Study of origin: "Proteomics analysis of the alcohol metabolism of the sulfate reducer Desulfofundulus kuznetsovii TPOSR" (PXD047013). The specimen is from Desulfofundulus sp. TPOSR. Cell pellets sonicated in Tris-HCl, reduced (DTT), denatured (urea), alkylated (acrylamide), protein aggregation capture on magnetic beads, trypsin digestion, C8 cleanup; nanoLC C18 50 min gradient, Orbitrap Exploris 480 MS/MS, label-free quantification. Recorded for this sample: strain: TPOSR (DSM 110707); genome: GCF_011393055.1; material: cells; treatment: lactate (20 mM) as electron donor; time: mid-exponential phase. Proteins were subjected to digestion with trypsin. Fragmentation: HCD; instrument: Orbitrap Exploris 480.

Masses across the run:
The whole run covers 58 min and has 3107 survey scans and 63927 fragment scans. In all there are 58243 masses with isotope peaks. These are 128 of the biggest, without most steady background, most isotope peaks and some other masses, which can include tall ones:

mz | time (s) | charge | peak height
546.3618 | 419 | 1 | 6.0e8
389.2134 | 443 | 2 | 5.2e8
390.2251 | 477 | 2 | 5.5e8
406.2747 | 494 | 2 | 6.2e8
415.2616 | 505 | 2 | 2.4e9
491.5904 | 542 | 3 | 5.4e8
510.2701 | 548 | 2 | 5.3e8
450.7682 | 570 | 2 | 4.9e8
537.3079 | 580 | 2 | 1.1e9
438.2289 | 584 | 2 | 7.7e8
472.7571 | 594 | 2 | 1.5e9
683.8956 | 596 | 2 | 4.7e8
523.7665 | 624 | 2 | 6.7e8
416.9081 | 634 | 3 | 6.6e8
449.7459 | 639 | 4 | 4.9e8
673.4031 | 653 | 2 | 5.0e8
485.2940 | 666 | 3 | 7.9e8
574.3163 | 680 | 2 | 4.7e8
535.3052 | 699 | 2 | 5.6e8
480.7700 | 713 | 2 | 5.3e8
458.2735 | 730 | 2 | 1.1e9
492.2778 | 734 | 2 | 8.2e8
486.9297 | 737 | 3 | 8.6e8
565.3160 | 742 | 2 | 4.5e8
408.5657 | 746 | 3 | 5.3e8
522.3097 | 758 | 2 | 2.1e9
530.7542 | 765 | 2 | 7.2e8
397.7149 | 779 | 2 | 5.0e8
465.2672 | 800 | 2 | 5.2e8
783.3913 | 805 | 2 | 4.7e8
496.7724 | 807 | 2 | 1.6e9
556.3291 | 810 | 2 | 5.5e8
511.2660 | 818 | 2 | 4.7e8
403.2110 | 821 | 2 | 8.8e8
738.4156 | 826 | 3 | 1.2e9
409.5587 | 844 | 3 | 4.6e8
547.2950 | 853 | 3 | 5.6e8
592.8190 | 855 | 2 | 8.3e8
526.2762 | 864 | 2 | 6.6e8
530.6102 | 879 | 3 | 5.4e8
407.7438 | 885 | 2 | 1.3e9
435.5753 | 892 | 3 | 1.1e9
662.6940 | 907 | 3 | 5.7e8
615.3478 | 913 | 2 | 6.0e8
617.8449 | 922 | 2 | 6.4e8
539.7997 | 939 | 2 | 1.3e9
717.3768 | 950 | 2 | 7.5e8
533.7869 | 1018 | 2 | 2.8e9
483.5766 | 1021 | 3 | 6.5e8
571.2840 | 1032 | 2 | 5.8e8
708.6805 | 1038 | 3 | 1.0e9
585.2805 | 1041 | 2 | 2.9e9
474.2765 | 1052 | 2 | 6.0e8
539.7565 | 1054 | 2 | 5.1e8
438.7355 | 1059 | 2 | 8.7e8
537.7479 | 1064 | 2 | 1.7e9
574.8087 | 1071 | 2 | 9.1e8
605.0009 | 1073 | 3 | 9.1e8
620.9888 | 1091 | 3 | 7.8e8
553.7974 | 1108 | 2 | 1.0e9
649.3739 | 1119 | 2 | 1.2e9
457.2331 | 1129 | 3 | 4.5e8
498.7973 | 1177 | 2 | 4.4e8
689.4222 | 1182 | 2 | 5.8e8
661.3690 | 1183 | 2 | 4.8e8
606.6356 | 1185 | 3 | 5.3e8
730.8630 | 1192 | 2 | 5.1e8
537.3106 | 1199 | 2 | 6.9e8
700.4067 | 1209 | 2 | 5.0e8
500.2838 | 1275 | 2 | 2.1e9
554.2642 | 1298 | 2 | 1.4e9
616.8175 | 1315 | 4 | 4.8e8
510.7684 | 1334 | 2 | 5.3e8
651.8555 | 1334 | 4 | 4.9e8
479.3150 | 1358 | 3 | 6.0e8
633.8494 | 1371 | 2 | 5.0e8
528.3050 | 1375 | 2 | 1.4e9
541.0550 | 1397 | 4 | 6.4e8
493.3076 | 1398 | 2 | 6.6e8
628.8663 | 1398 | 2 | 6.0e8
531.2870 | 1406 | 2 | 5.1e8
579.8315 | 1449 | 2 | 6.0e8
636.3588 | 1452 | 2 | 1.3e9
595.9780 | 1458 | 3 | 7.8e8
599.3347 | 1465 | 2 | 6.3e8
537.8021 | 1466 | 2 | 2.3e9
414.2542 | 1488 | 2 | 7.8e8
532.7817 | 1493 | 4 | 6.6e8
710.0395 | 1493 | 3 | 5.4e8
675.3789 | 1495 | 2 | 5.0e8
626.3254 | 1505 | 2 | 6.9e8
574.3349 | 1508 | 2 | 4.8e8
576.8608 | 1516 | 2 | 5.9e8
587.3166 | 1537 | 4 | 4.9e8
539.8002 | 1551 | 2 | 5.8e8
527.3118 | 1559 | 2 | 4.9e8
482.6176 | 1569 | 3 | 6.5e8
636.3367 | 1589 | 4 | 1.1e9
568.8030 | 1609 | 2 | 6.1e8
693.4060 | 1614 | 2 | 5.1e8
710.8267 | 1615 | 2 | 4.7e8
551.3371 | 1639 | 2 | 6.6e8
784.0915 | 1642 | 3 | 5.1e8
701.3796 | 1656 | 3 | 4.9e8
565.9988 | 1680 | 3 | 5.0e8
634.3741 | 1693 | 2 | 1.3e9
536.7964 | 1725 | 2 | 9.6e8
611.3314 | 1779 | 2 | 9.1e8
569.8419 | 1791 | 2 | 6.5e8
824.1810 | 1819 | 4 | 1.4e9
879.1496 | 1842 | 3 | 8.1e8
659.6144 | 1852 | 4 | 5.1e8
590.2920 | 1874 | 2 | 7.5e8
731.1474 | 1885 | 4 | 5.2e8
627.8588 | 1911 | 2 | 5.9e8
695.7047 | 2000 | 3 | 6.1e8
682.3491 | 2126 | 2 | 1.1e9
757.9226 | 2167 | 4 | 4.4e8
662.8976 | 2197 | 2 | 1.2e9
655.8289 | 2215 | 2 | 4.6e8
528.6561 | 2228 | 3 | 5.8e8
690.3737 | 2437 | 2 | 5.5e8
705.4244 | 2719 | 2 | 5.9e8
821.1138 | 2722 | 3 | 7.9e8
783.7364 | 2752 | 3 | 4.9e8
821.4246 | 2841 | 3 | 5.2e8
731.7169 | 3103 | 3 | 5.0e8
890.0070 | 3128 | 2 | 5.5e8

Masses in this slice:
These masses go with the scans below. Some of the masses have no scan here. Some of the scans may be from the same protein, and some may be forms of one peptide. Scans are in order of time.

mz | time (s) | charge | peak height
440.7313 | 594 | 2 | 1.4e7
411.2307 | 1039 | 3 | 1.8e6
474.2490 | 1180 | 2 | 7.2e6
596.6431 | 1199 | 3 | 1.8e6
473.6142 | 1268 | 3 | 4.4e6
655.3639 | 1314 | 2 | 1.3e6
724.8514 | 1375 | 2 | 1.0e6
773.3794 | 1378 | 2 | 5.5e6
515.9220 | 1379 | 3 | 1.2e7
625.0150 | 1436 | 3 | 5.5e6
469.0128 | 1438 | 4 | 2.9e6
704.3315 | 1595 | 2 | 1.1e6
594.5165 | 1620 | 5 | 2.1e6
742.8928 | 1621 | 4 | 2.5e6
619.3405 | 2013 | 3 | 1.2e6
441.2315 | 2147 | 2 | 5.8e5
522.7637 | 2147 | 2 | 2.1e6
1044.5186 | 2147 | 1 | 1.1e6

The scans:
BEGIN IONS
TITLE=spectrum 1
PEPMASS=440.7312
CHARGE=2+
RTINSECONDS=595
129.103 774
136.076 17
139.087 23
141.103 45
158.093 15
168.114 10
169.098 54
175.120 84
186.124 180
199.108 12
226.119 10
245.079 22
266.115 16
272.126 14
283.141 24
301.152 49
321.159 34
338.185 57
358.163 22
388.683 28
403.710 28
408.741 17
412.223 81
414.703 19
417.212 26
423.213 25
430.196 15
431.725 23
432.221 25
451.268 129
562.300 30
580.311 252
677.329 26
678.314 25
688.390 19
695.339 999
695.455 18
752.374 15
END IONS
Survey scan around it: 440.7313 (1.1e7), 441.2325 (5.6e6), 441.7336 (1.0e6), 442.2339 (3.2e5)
Interpreted peaks: y1 (175.120), y2 (338.185), y2-NH3 (321.159), p-NH3++ (432.221), p-H2O++ (431.725), imm Y (136.076), y1-NH3 (158.093), b4-NH3++ (199.108)
Peptide: KPSTEYR (35%) / something unlisted (65%)
Source protein: Class II aldolase/adducin family protein (GFC01_05480, A0A6N7IP45, Desulfofundulus thermobenzoicus), if the peptide is right

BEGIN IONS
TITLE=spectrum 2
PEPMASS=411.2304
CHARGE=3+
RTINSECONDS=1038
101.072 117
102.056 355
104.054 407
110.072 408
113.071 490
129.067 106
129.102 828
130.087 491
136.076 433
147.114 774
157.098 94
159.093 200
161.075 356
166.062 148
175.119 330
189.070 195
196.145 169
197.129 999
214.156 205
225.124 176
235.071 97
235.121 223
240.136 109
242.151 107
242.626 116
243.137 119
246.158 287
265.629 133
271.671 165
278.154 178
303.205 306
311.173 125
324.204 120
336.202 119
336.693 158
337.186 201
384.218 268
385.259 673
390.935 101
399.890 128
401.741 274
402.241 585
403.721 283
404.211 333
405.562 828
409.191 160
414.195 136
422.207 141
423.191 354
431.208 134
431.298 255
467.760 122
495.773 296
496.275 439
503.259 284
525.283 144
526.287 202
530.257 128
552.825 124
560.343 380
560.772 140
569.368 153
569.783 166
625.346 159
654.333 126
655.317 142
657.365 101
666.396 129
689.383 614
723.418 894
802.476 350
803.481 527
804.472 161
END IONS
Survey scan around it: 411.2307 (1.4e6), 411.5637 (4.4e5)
Interpreted peaks: y1-H2O (129.102), p-NH3+++ (405.562), y1 (147.114), y6 (689.383), y1-NH3 (130.087), imm M (104.054), y5 (560.343), imm E (102.056), y7 (802.476), y3 (303.205), y9++ (495.773), y7++ (401.741), y4 (431.298), a2 (214.156), b2-NH3 (225.124), y5-H2O++ (271.671), b5-H2O (525.283), b6-NH3 (655.317), b6-H2O (654.333), a1 (101.072), b2 (242.151)
Peptide: QLGMLEEKGVK (99%)
Source protein: Zinc transport system substrate-binding protein (SAMN02745219_02043, A0A1M6HM04, Desulfofundulus thermosubterraneus)

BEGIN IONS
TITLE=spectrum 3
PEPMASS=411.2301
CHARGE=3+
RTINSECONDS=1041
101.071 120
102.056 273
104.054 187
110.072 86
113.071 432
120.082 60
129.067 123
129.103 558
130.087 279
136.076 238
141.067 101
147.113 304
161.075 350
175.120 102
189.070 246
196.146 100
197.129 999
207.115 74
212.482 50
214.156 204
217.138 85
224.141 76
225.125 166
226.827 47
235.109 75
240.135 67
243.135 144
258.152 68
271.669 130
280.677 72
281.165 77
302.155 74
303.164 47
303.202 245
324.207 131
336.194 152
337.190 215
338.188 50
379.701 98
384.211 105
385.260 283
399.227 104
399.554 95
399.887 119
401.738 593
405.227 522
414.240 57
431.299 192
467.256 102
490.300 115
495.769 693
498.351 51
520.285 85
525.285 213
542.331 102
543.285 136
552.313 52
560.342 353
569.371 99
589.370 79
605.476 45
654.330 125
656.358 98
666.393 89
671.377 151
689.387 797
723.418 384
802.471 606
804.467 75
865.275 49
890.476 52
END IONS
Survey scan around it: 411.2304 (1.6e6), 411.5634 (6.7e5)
Same precursor as scan 2 and at about the same time. The peaks in common include scan 2's y1, y3, y4, y5, y6, y7, y7++ and y9++.
Interpreted peaks: y6 (689.387), y9++ (495.769), y7 (802.471), y7++ (401.738), y1-H2O (129.103), p-H2O+++ (405.227), y5 (560.342), internal-GM-CO (161.075), y1 (147.113), y1-NH3 (130.087), imm E (102.056), internal-GM (189.070), y3 (303.202), b5-H2O (525.285), a2 (214.156), y4 (431.299), imm M (104.054), b2-NH3 (225.125), y6-H2O++ (336.194), y6-H2O (671.377), internal-LE (243.135), b10++ (543.285), y5-H2O++ (271.669), b6-H2O (654.330), a1 (101.071), y5-H2O (542.331), y8++ (467.256), b3-H2O (281.165), b2-H2O (224.141), internal-LGM (302.155), y5++ (280.677), y10++ (552.313)
Peptide: QLGMLEEKGVK (99%)
Source protein: Zinc transport system substrate-binding protein (SAMN02745219_02043, A0A1M6HM04, Desulfofundulus thermosubterraneus)

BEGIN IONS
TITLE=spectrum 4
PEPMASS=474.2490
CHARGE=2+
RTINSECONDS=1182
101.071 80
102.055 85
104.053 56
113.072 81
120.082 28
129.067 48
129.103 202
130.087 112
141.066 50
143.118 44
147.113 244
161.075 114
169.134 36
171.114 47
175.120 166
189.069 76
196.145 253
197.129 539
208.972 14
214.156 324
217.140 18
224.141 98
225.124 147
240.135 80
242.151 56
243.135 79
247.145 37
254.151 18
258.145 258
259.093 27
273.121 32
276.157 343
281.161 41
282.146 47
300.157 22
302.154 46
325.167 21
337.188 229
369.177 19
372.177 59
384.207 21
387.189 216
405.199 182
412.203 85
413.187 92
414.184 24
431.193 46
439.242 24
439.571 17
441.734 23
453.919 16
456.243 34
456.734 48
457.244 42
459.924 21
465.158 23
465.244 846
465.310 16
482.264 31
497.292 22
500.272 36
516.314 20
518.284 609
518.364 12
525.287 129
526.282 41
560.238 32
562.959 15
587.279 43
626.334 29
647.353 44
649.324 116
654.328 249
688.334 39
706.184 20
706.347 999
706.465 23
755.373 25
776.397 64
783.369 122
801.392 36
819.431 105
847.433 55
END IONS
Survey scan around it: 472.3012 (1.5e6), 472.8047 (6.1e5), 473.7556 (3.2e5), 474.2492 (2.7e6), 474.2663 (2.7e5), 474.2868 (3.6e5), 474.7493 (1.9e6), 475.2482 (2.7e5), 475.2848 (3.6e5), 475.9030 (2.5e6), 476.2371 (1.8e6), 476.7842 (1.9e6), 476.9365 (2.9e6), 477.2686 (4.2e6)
Against scan 3, the neutral mass is about 284.19 Da lighter. The peaks in common include that scan's y1. Moved by the same mass, divided by the ion's charge: scan 3's y5 to 276.157 (y2 here), y6 to 405.199 (y3 here), y7 to 518.284 (y4 here), y8++ to 325.167 (y5++ here).
Interpreted peaks: y6 (706.347), p-H2O++ (465.244), y4 (518.284), y2 (276.157), a2 (214.156), y2-H2O (258.145), b6-H2O (654.328), y1 (147.113), y3-H2O (387.189), y1-H2O (129.103), y3 (405.199), b2-NH3 (225.124), b5-H2O (525.287), b7-H2O (783.369), y5 (649.324), internal-GM-CO (161.075), y1-NH3 (130.087), y7 (819.431), b2-H2O (224.141), b4-NH3 (413.187), b4-H2O (412.203), imm E (102.055), a1 (101.071), internal-LE (243.135), internal-GM (189.069), internal-LEE (372.177), imm M (104.053), b2 (242.151), b3-NH3 (282.146), internal-LGM (302.154), b3-H2O (281.161), y6-H2O (688.334), b7 (801.392), y4-H2O (500.272), internal-EE (259.093), y5++ (325.167)
Peptide: QLGMLEEK (99%)
Source protein: Zinc transport system substrate-binding protein (SAMN02745219_02043, A0A1M6HM04, Desulfofundulus thermosubterraneus)
Probable co-eluting peptide: VAEMVLER (2+, m/z 473.76): b2 (171.114), y1 (175.120), b3 (300.157), y4 (516.314), y5 (647.353), y6 (776.397), y7 (847.433)

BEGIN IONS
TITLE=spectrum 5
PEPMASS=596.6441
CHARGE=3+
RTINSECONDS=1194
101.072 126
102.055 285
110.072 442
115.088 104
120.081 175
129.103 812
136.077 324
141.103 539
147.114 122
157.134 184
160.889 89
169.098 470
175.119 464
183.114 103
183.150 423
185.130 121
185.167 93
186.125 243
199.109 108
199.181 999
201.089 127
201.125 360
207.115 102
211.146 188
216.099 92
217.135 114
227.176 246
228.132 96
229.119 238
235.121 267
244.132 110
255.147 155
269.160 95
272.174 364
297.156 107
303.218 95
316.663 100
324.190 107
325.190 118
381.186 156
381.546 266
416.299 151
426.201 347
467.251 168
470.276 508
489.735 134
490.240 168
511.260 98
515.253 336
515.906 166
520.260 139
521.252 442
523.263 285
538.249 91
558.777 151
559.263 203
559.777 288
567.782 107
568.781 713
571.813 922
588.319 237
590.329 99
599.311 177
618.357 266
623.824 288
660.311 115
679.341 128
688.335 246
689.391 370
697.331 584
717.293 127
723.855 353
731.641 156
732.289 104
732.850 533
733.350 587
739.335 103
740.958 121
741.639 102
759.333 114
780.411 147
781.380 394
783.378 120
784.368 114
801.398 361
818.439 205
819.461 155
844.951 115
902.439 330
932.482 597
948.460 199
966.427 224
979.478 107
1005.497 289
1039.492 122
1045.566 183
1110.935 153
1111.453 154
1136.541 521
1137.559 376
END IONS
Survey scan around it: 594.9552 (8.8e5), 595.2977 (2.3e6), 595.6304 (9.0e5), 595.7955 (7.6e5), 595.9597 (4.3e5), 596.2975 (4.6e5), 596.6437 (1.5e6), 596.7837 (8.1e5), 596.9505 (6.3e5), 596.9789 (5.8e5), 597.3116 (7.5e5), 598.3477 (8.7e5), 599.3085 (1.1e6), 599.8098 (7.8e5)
Interpreted peaks: a2 (199.181), y9++ (568.781), y13++ isotope (733.350), y12++ (697.331), y13++ (732.850), y9 (1136.541), y4 (470.276), y1 (175.119), y14+++ (521.252), imm H (110.072), y14++ (781.380), y2 (272.174), y6 (801.398), y13-H2O++ (723.855), internal-PAGAE (426.201), y7 (902.439), y9-H2O++ (559.777), imm E (102.055), b2 (227.176), y12-H2O++ (688.335), y5 (599.311), y2-NH3 (255.147), y8++ (520.260), y8 (1039.492), y6-H2O (783.378), y11-NH3++ (660.311), y6-NH3 (784.368), internal-PAGA (297.156)
Peptide: LLPAGAEPHTW(ox)EPTPR (90%)
Source protein: Zinc transport system substrate-binding protein (SAMN02745219_02043, A0A1M6HM04, Desulfofundulus thermosubterraneus)

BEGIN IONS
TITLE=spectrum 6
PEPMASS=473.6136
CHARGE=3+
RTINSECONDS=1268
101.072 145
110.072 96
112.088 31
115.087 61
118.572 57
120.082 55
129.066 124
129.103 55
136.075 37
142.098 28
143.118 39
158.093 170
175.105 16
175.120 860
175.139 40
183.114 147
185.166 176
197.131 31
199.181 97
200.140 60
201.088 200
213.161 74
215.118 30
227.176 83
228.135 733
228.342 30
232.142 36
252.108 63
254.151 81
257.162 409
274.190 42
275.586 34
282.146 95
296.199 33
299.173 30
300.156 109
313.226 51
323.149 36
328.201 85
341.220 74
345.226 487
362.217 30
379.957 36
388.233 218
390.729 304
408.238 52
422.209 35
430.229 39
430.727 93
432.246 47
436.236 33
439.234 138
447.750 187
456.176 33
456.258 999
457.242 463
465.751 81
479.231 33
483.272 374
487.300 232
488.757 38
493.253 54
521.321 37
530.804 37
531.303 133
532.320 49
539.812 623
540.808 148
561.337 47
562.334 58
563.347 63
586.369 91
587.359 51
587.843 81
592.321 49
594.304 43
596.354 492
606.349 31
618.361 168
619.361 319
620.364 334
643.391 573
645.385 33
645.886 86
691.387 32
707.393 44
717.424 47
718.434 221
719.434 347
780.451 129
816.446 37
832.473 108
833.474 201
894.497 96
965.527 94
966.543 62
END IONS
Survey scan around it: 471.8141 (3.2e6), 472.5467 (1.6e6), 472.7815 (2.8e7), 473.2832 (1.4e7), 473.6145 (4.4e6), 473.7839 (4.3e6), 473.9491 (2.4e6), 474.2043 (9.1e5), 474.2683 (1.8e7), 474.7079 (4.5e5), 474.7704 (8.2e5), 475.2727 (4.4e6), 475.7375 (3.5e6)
Interpreted peaks: y1 (175.120), b3 (228.135), y11++ (539.812), y7 (643.391), y12++ (596.354), y10++ (483.272), y8++ (390.729), y5 (487.300), y4 (388.233), b9 (833.474), y9++ (447.750), internal-VL-CO (185.166), y1-NH3 (158.093), a2 (101.072), y9-NH3++ (439.234), y11-NH3++ (531.303), y8 (780.451), b2 (129.066), internal-LL-CO (199.181), imm H (110.072), y9 (894.497), y10 (965.527), y6 (586.369), y13++ (645.886), internal-LL (227.176), y12-NH3++ (587.843), internal-VL (213.161), b4 (341.220), internal-NH (252.108), a3 (200.140), a4 (313.226), b9-NH3 (816.446), internal-ANH (323.149), y2 (232.142), imm R-NH3 (112.088), y2-NH3 (215.118), internal-LAN (299.173)
Peptide: GAVLLANHGVVGVGR (99%)
Source protein: Class II aldolase/adducin family protein (GFC01_05480, A0A6N7IP45, Desulfofundulus thermobenzoicus)

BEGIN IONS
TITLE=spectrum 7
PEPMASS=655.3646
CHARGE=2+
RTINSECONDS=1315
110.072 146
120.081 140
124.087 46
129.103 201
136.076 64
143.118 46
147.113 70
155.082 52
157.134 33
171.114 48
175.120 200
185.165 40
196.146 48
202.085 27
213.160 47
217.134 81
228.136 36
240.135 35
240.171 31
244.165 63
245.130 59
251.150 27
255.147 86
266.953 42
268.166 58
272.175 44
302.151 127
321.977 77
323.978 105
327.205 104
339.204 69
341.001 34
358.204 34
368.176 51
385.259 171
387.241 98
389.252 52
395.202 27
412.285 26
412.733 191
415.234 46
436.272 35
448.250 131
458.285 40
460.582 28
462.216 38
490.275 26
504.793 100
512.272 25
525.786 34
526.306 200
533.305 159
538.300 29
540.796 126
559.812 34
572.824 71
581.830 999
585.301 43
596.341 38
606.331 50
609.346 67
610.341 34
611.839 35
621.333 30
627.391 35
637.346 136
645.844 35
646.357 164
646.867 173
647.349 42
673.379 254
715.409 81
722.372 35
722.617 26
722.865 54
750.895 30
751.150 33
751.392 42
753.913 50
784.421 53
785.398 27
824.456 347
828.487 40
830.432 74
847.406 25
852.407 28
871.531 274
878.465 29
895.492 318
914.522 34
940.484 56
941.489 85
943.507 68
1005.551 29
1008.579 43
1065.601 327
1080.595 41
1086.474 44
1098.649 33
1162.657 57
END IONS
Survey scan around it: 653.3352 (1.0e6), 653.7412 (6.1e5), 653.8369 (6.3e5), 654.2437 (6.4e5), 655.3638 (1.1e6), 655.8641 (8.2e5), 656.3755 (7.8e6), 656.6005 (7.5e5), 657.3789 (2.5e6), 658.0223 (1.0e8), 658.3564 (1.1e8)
Interpreted peaks: y10++ (581.830), y7 (824.456), y9 (1065.601), y8 (895.492), y1 (175.120), y7++ (412.733), p-H2O++ (646.357), y9++ (533.305), imm F (120.081), y8++ (448.250), a3 (387.241), a2 (217.134), imm Y (136.076), b2 (245.130), y10 (1162.657), imm K(ac) (143.118), b3 (415.234), internal-VGA (228.136), y8-NH3 (878.465)
Peptide: FPK(ac)AMVGAYKR (30%) / something unlisted (70%)
Source protein: Probable membrane transporter protein (SAMN02745219_00220, A0A1M6APR0, Desulfofundulus thermosubterraneus), if the peptide is right

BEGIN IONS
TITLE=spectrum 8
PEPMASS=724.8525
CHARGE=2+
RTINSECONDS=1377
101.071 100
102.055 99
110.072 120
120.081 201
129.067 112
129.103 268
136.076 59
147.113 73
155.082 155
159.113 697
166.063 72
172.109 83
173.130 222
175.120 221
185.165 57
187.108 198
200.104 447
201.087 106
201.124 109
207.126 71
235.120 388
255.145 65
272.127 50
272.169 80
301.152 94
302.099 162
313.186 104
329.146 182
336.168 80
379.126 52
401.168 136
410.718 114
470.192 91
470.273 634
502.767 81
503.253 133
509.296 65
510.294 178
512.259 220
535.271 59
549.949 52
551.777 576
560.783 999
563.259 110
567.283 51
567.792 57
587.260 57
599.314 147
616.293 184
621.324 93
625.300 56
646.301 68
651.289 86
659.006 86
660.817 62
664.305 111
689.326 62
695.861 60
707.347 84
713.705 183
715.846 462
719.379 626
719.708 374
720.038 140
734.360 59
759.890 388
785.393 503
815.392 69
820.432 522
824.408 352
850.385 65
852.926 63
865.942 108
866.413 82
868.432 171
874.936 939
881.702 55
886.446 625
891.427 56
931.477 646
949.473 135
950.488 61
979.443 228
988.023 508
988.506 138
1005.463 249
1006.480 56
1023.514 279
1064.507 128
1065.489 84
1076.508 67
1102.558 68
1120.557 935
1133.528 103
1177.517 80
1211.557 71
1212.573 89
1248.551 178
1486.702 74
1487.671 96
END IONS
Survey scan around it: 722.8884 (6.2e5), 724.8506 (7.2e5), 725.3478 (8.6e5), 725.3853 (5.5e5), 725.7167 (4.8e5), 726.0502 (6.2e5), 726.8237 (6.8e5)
Relative to scan 5, the neutral mass is about 339.22 Da lighter. Shared peaks include scan 5's y1, y2, y4 and y5.
Interpreted peaks: y9++ (560.783), y9 (1120.557), y4 (470.273), y7 (886.446), y9-H2O++ (551.777), y6 (785.393), p-H2O++ (715.846), b3 (200.104), internal-PH (235.120), y8 (1023.514), b9 (979.443), y1 (175.120), y8++ (512.259), y10-H2O++ (616.293), b4 (329.146), y7-H2O (868.432), y5 (599.314), y8-H2O++ (503.253), imm H (110.072), b2 (129.067), b7 (664.305), b6 (563.259), internal-AE (201.087), a2 (101.071), imm E (102.055), a4 (301.152), internal-PHTWE (651.289), a3 (172.109), internal-PHT (336.168), y2 (272.169), b11 (1177.517), internal-PH-CO (207.126), y9-H2O (1102.558), b7-H2O (646.301), y2-NH3 (255.145), b8 (850.385), y12++ (689.326), y11++ (660.817), y10++ (625.300), y8-NH3 (1006.480)
Peptide: AGAEPHTWEPTPR (99%)
Source protein: Zinc transport system substrate-binding protein (SAMN02745219_02043, A0A1M6HM04, Desulfofundulus thermosubterraneus)

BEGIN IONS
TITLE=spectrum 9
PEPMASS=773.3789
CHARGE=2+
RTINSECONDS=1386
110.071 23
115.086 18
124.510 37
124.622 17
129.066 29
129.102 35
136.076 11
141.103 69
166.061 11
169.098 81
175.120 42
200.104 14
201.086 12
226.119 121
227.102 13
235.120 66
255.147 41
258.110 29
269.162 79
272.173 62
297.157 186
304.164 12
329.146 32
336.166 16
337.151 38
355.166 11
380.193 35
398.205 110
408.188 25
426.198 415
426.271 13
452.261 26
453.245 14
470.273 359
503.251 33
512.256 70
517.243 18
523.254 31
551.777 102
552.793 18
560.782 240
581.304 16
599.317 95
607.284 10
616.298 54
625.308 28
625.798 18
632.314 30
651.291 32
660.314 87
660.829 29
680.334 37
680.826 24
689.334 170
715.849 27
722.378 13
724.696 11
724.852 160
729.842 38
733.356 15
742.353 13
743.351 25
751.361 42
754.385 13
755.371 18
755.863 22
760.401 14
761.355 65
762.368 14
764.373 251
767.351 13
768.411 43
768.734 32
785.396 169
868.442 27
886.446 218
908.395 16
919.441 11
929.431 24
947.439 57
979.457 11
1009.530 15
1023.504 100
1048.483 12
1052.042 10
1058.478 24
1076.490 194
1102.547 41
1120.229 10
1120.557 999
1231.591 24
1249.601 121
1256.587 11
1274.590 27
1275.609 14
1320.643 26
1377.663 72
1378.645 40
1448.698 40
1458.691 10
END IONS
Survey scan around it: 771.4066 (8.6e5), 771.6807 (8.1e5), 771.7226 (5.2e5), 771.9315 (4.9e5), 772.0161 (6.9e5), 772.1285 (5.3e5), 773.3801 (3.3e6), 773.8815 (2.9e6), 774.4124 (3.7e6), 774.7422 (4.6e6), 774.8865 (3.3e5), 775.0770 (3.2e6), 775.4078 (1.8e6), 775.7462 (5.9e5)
Relative to scan 8, this peptide measures about 97.05 Da heavier. The peaks in common include that scan's y7, y8, y8++, y9, y9++, y10++, y11++ and y12++. Moved by the same mass: scan 8's b2 to 226.119 (b3 here), b3 to 297.157 (b4 here), b4 to 426.198 (b5 here), b6 to 660.314 (b7 here), b7 to 761.355 (b8 here).
Interpreted peaks: y9 (1120.557), b5 (426.198), y4 (470.273), p-H2O++ (764.373), y9++ (560.782), y7 (886.446), b10 (1076.490), b4 (297.157), y12++ (689.334), y6 (785.396), y13++ (724.852), y10 (1249.601), b3 (226.119), a5 (398.205), y9-H2O++ (551.777), y8 (1023.504), y5 (599.317), b7 (660.314), b2 (169.098), a4 (269.162), y12 (1377.663), y8++ (512.256), a2 (141.103), internal-PH (235.120), b8 (761.355), y2 (272.173), b9 (947.439), y10-H2O++ (616.298), y1 (175.120), y9-H2O (1102.547), y2-NH3 (255.147), y13 (1448.698), y12-H2O++ (680.334), y8-H2O++ (503.251), internal-PHTWE (651.291), internal-AGAE (329.146), b6 (523.254), a7 (632.314), y11++ (660.829), internal-AG (129.066), internal-GAE (258.110), y10++ (625.308), y13-H2O++ (715.849), b12 (1274.590), y7-H2O (868.442), y4-H2O (452.261), y11 (1320.643), b8-H2O (743.351), b5-H2O (408.188), b10-H2O (1058.478), y12-NH3++ (680.826), y10-H2O (1231.591), b9-H2O (929.431), imm H (110.071), y5-H2O (581.304), internal-PHT (336.166), internal-AGA (200.104), y4-NH3 (453.245), internal-EP (227.102), a10 (1048.483), internal-AE (201.086), a9 (919.441), internal-GAEP (355.166)
Peptide: PAGAEPHTWEPTPR (99%)
Source protein: Zinc transport system substrate-binding protein (SAMN02745219_02043, A0A1M6HM04, Desulfofundulus thermosubterraneus)

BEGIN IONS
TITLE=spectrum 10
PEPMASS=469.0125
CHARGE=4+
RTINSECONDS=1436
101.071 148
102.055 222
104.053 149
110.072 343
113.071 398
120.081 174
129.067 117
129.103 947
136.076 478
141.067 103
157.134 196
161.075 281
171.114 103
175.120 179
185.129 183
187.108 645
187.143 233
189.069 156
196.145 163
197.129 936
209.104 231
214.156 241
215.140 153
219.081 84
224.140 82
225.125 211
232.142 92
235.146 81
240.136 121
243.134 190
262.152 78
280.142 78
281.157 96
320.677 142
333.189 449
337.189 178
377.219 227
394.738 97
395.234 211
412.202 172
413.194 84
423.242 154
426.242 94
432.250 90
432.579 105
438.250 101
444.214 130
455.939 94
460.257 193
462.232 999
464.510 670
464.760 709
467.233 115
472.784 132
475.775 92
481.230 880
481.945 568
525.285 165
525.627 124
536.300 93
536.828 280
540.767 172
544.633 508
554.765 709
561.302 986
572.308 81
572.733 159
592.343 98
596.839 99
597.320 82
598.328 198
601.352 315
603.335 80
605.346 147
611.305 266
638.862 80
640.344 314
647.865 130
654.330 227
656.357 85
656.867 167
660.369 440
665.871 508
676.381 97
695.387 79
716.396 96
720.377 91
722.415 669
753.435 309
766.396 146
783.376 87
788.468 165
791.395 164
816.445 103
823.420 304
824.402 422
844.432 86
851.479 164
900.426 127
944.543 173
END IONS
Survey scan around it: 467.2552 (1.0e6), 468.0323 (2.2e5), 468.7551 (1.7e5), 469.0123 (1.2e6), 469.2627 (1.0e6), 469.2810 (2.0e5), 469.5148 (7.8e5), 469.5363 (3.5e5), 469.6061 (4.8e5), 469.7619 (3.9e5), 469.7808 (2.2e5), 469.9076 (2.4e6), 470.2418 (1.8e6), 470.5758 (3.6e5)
Against scan 2, this peptide measures about 641.35 Da heavier. Shifted by that mass, divided by the ion's charge: scan 2's y1 to 788.468 (y7 here), y7++ to 722.415 (y13++ here), y9++ to 816.445 (y15++ here).
Interpreted peaks: y4 (462.232), y5 (561.302), p-NH3++++ (464.760), p-H2O++++ (464.510), y13++ (722.415), y13+++ (481.945), y12++ (665.871), y15+++ (544.633), y3 (333.189), y6 (660.369), y11++ (601.352), internal-GM-CO (161.075), y10++ (536.828), a2 (214.156), b6-H2O (654.330), imm E (102.055), b2-NH3 (225.125), b11-H2O++ (598.328), internal-LE (243.134), y1 (175.120), b4-H2O (412.202), b12++ (656.867), b5-H2O (525.285), y7 (788.468), internal-GM (189.069), internal-LE-CO (215.140), imm M (104.053), a1 (101.071), y9++ (472.784), b12-H2O++ (647.865), y14+++ (525.627), internal-LG (171.114), y15++ (816.445), b12+++ (438.250), y11-H2O++ (592.343), y7++ (394.738), y5++ (281.157), b7-H2O (783.376), b2-H2O (224.140), y2 (262.152)
Peptide: QLGMLEEKGVKVVEASR (99%)
Source protein: Zinc transport system substrate-binding protein (SAMN02745219_02043, A0A1M6HM04, Desulfofundulus thermosubterraneus)

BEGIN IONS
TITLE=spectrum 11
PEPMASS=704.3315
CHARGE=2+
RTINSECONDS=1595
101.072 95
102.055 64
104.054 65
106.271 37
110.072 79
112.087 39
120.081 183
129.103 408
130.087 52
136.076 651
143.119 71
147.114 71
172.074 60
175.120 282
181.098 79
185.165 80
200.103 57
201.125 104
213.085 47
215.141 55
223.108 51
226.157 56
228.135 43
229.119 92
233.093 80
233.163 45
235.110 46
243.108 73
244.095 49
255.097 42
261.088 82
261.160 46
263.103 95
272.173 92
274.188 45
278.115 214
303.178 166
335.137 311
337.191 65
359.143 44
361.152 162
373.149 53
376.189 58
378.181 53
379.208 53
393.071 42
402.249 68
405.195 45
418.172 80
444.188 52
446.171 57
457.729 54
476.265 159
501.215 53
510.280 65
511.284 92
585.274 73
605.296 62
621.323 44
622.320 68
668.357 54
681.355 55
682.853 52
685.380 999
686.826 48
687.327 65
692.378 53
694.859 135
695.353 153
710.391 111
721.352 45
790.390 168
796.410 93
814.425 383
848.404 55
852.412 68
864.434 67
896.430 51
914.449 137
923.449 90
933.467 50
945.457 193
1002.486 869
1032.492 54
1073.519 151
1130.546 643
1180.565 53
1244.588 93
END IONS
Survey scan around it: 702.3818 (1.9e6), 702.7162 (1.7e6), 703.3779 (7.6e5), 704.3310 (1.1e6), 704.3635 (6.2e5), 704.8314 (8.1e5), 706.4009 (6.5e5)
Interpreted peaks: y5 (685.380), y8 (1002.486), imm Y (136.076), y10 (1130.546), y6 (814.425), b3 (335.137), y1 (175.120), b2 (278.115), y7 (945.457), y2 (303.178), y9 (1073.519), imm Q (101.072), y6-H2O (796.410), y11 (1244.588), b2-NH3 (261.088), internal-NGA (243.108), y3 (402.249), imm M (104.054), imm E (102.055), internal-NG (172.074), b5-NH3 (446.171), y5-NH3 (668.357), internal-VQ (228.135), imm R-NH3 (112.087)
Peptide: YNGAGMEPWVQR (99%)
Source protein: Zinc transport system substrate-binding protein (SAMN02745219_02043, A0A1M6HM04, Desulfofundulus thermosubterraneus)

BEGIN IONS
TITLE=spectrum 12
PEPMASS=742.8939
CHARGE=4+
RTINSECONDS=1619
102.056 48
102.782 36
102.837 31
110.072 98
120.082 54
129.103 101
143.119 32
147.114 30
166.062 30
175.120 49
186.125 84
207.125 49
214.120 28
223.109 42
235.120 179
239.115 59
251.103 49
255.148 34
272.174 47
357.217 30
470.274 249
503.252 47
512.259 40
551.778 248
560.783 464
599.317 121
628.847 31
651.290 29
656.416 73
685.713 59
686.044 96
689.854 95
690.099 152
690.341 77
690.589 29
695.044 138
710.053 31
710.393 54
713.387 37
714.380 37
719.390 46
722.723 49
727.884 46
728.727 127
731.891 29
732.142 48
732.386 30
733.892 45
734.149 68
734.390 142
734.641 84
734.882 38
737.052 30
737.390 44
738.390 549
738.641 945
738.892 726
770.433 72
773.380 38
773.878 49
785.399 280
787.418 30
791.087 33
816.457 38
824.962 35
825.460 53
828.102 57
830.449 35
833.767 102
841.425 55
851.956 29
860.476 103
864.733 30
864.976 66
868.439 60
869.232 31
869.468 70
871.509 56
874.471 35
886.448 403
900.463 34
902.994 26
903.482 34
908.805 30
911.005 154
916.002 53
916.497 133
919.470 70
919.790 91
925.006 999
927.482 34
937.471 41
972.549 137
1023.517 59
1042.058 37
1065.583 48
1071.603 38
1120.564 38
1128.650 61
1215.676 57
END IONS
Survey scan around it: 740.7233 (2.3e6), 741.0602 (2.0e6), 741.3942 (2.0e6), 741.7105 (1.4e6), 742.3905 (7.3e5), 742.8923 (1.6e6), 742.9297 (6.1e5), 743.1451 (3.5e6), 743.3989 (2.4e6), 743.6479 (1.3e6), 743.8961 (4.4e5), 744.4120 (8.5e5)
Relative to scan 9, the neutral mass is about 1422.80 Da heavier. Recurring here: scan 9's y4, y5, y6, y7, y8, y8++, y9 and y9++.
Interpreted peaks: b18++ (925.006), p-NH3++++ (738.641), p-NH3++++ isotope (738.892), p-H2O++++ (738.390), y9++ (560.783), y7 (886.448), y6 (785.399), y4 (470.274), y9-H2O++ (551.778), internal-PH (235.120), b20+++ (695.044), b18-NH3++ (916.497), b21+++ (728.727), y5 (599.317), b17++ (860.476), b23+++ (833.767), imm H (110.072), y7-H2O (868.439), internal-HT (239.115), y8 (1023.517), b8 (841.425), y19+++ isotope (710.393), b16++ isotope (825.460), b18-H2O++ (916.002), internal-PH-CO (207.125), y14++ isotope (773.878), y1 (175.120), imm E (102.056), y8-H2O++ (503.252), y2 (272.174), y8++ (512.259), y14++ (773.380), b16-NH3++ (816.457), y9 (1120.564), b20++ (1042.058), b16++ (824.962), y2-NH3 (255.148), y19+++ (710.053), internal-PHTWE (651.290), internal-VGG (214.120)
Peptide: QVGGDRVEVTRLLPAGAEPHTWEPTPR (90%)
Source protein: Zinc transport system substrate-binding protein (SAMN02745219_02043, A0A1M6HM04, Desulfofundulus thermosubterraneus)

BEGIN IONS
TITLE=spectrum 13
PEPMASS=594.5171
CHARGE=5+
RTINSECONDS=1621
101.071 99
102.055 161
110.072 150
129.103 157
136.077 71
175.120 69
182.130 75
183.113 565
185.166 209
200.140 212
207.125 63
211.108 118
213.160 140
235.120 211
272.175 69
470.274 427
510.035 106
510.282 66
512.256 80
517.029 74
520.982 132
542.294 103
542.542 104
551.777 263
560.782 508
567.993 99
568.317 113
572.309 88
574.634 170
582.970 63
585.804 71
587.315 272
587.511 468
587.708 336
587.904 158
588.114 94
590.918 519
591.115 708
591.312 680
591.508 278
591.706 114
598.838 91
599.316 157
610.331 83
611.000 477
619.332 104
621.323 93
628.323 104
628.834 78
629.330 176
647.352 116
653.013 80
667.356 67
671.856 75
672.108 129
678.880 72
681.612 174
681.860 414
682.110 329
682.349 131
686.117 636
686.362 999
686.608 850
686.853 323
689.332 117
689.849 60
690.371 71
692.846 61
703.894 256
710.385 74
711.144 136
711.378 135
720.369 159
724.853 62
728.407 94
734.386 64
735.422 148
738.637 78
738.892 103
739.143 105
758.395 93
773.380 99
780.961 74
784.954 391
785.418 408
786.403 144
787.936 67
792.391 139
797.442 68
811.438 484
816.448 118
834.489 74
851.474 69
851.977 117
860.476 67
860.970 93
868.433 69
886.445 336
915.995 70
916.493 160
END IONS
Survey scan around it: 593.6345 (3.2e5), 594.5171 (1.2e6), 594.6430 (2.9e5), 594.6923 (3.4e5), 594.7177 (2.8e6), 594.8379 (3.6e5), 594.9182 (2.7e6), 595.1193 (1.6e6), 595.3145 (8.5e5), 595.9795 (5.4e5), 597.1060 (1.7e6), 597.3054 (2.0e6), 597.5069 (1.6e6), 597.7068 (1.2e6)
The same neutral mass as scan 12, at another charge and at about the same time. Recurring here: that scan's y1, y2, y4, y5, y7, y8++, y9++ and y14++.
Interpreted peaks: p-NH3^5 (591.115), y16+++ (591.312), p-H2O^5 (590.918), y9++ (560.782), y4 (470.274), y7 (886.445), y9-H2O++ (551.777), b13-NH3++ (703.894), a2 (200.140), imm E (102.055), b18-NH3++ (916.493), y5 (599.316), imm H (110.072), b2-NH3 (211.108), b16-NH3++ (816.448), b17-NH3++ (851.977), y12++ (689.332), b12-NH3++ (647.352), y14++ (773.380), a1 (101.071), b17++ isotope (860.970), y8++ (512.256), b18-H2O++ (915.995), y2 (272.175), y1 (175.120), y7-H2O (868.433), b17-H2O++ (851.474), b15-NH3++ (787.936), b17++ (860.476), y13++ (724.853)
Peptide: QVGGDRVEVTRLLPAGAEPHTWEPTPR (90%)
Source protein: Zinc transport system substrate-binding protein (SAMN02745219_02043, A0A1M6HM04, Desulfofundulus thermosubterraneus)

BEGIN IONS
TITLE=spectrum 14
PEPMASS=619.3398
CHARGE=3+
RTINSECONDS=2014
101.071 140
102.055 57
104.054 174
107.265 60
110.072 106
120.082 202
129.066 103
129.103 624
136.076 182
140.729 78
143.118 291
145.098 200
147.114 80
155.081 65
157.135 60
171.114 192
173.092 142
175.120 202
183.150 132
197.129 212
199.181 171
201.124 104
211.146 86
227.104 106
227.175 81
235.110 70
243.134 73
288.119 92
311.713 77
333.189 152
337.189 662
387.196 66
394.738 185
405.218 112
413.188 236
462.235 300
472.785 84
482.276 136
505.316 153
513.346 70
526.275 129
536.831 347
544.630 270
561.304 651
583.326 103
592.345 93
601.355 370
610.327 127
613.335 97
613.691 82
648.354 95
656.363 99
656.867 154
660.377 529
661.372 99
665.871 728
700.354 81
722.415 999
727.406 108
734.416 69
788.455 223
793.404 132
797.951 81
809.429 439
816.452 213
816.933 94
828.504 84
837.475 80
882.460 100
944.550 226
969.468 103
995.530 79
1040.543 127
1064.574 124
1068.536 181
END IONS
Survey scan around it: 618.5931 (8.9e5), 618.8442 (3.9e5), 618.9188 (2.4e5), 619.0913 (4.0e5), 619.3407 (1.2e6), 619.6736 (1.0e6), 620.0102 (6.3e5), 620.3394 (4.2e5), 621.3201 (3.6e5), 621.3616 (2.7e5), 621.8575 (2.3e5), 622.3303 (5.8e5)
Compared with scan 10, the neutral mass is about 17.02 Da lighter. The peaks in common include that scan's y7++, y9++, y10++, y11++, y12++, y13++, y15++ and y15+++. Moved by the same mass, divided by the ion's charge: that scan's b12++ to 648.354.
Interpreted peaks: y13++ (722.415), y12++ (665.871), y5 (561.304), y6 (660.377), y11++ (601.355), y10++ (536.831), y4 (462.235), internal-LG-CO (143.118), y15+++ (544.630), b4 (413.188), y9 (944.550), y7 (788.455), y15++ (816.452), a2 (197.129), y1 (175.120), internal-LG (171.114), y7++ (394.738), b10 (1068.536), imm M (104.054), y12-H2O++ (656.867), y3 (333.189), imm Q (101.071), b5 (526.275), b9 (969.468), p-H2O+++ (613.335), b12++ (648.354), y11-H2O++ (592.345), internal-EAS (288.119), y9++ (472.785), internal-LE (243.134), imm E (102.055)
Peptide: (pyro)-QLGMLEEKGVKVVEASR (99%)
Source protein: Zinc transport system substrate-binding protein (SAMN02745219_02043, A0A1M6HM04, Desulfofundulus thermosubterraneus)

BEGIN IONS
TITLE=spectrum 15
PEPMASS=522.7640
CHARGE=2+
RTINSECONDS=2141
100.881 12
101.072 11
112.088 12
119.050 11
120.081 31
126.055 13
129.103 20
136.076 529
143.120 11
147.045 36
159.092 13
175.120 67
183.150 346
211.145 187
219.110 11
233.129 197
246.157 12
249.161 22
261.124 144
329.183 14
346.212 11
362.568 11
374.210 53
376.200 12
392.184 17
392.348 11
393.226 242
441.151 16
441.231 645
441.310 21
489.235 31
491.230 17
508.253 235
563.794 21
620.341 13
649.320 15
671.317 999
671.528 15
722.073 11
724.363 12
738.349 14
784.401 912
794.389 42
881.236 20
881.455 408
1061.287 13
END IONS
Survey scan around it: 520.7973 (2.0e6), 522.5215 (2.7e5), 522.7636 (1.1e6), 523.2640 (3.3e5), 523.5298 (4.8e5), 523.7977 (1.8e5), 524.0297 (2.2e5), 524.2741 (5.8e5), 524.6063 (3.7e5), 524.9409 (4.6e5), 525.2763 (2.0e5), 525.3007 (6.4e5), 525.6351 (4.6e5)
Interpreted peaks: y5 (671.317), y6 (784.401), y7++ (441.231), imm Y (136.076), y7 (881.455), internal-PL-CO (183.150), y3 (393.226), y4 (508.253), a2 (233.129), internal-PL (211.145), b2 (261.124), y1 (175.120), b3 (374.210), imm F (120.081), internal-PLYD (489.235), internal-LYD (392.184), y4-NH3 (491.230), imm R-NH3 (112.088), y3-NH3 (376.200), y2 (246.157), a3 (346.212)
Peptide: YPLYDFAR (99%)
Source protein: Zinc transport system substrate-binding protein (SAMN02745219_02043, A0A1M6HM04, Desulfofundulus thermosubterraneus)

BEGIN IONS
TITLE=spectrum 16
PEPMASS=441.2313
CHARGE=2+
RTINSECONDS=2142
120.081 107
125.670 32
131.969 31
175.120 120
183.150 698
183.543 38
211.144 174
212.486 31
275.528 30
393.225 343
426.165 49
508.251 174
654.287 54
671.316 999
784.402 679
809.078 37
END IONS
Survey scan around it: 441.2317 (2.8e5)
Relative to scan 15, this peptide measures about 163.07 Da lighter. The two peak together, so the shorter may have broken off the longer in the ion source. Shared peaks include scan 15's y1, y3, y4, y5 and y6. Moved by the same mass: scan 15's b3 to 211.144 (b2 here).
Interpreted peaks: y5 (671.316), a2 (183.150), y6 (784.402), y3 (393.225), b2 (211.144), y4 (508.251), y1 (175.120), imm F (120.081), y5-NH3 (654.287), internal-YDF (426.165)
Peptide: PLYDFAR (99%)
Source protein: Zinc transport system substrate-binding protein (SAMN02745219_02043, A0A1M6HM04, Desulfofundulus thermosubterraneus)

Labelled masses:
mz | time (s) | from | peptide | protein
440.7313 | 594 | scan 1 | KPSTEYR (only a guess) | Class II aldolase/adducin family protein (A0A6N7IP45), if the peptide is right
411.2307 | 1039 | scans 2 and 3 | QLGMLEEKGVK | Zinc transport system substrate-binding protein (A0A1M6HM04)
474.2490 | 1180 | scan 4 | QLGMLEEK | Zinc transport system substrate-binding protein (A0A1M6HM04)
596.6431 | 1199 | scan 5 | LLPAGAEPHTW(ox)EPTPR | Zinc transport system substrate-binding protein (A0A1M6HM04)
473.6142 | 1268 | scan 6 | GAVLLANHGVVGVGR | Class II aldolase/adducin family protein (A0A6N7IP45)
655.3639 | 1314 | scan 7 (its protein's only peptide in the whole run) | FPK(ac)AMVGAYKR (only a guess) | Probable membrane transporter protein (A0A1M6APR0), if the peptide is right (rests on one peptide)
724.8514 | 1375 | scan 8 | AGAEPHTWEPTPR | Zinc transport system substrate-binding protein (A0A1M6HM04)
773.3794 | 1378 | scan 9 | PAGAEPHTWEPTPR | Zinc transport system substrate-binding protein (A0A1M6HM04)
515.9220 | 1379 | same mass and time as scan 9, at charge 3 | PAGAEPHTWEPTPR | Zinc transport system substrate-binding protein (A0A1M6HM04)
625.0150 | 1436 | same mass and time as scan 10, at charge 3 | QLGMLEEKGVKVVEASR | Zinc transport system substrate-binding protein (A0A1M6HM04)
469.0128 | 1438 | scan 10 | QLGMLEEKGVKVVEASR | Zinc transport system substrate-binding protein (A0A1M6HM04)
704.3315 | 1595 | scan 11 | YNGAGMEPWVQR | Zinc transport system substrate-binding protein (A0A1M6HM04)
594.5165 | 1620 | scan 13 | QVGGDRVEVTRLLPAGAEPHTWEPTPR | Zinc transport system substrate-binding protein (A0A1M6HM04)
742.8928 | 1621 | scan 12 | QVGGDRVEVTRLLPAGAEPHTWEPTPR | Zinc transport system substrate-binding protein (A0A1M6HM04)
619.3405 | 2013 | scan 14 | (pyro)-QLGMLEEKGVKVVEASR | Zinc transport system substrate-binding protein (A0A1M6HM04)
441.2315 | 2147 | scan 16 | PLYDFAR | Zinc transport system substrate-binding protein (A0A1M6HM04)
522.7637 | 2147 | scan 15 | YPLYDFAR | Zinc transport system substrate-binding protein (A0A1M6HM04)
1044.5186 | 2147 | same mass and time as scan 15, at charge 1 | YPLYDFAR | Zinc transport system substrate-binding protein (A0A1M6HM04)

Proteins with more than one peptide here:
- Scans 2, 3, 4, 5, 8, 9, 10, 11, 12, 13, 14, 15 and 16: 10 peptides of Zinc transport system substrate-binding protein (SAMN02745219_02043, A0A1M6HM04, Desulfofundulus thermosubterraneus). These scans cover residues 42-76 and 89-117 of its 318 residues.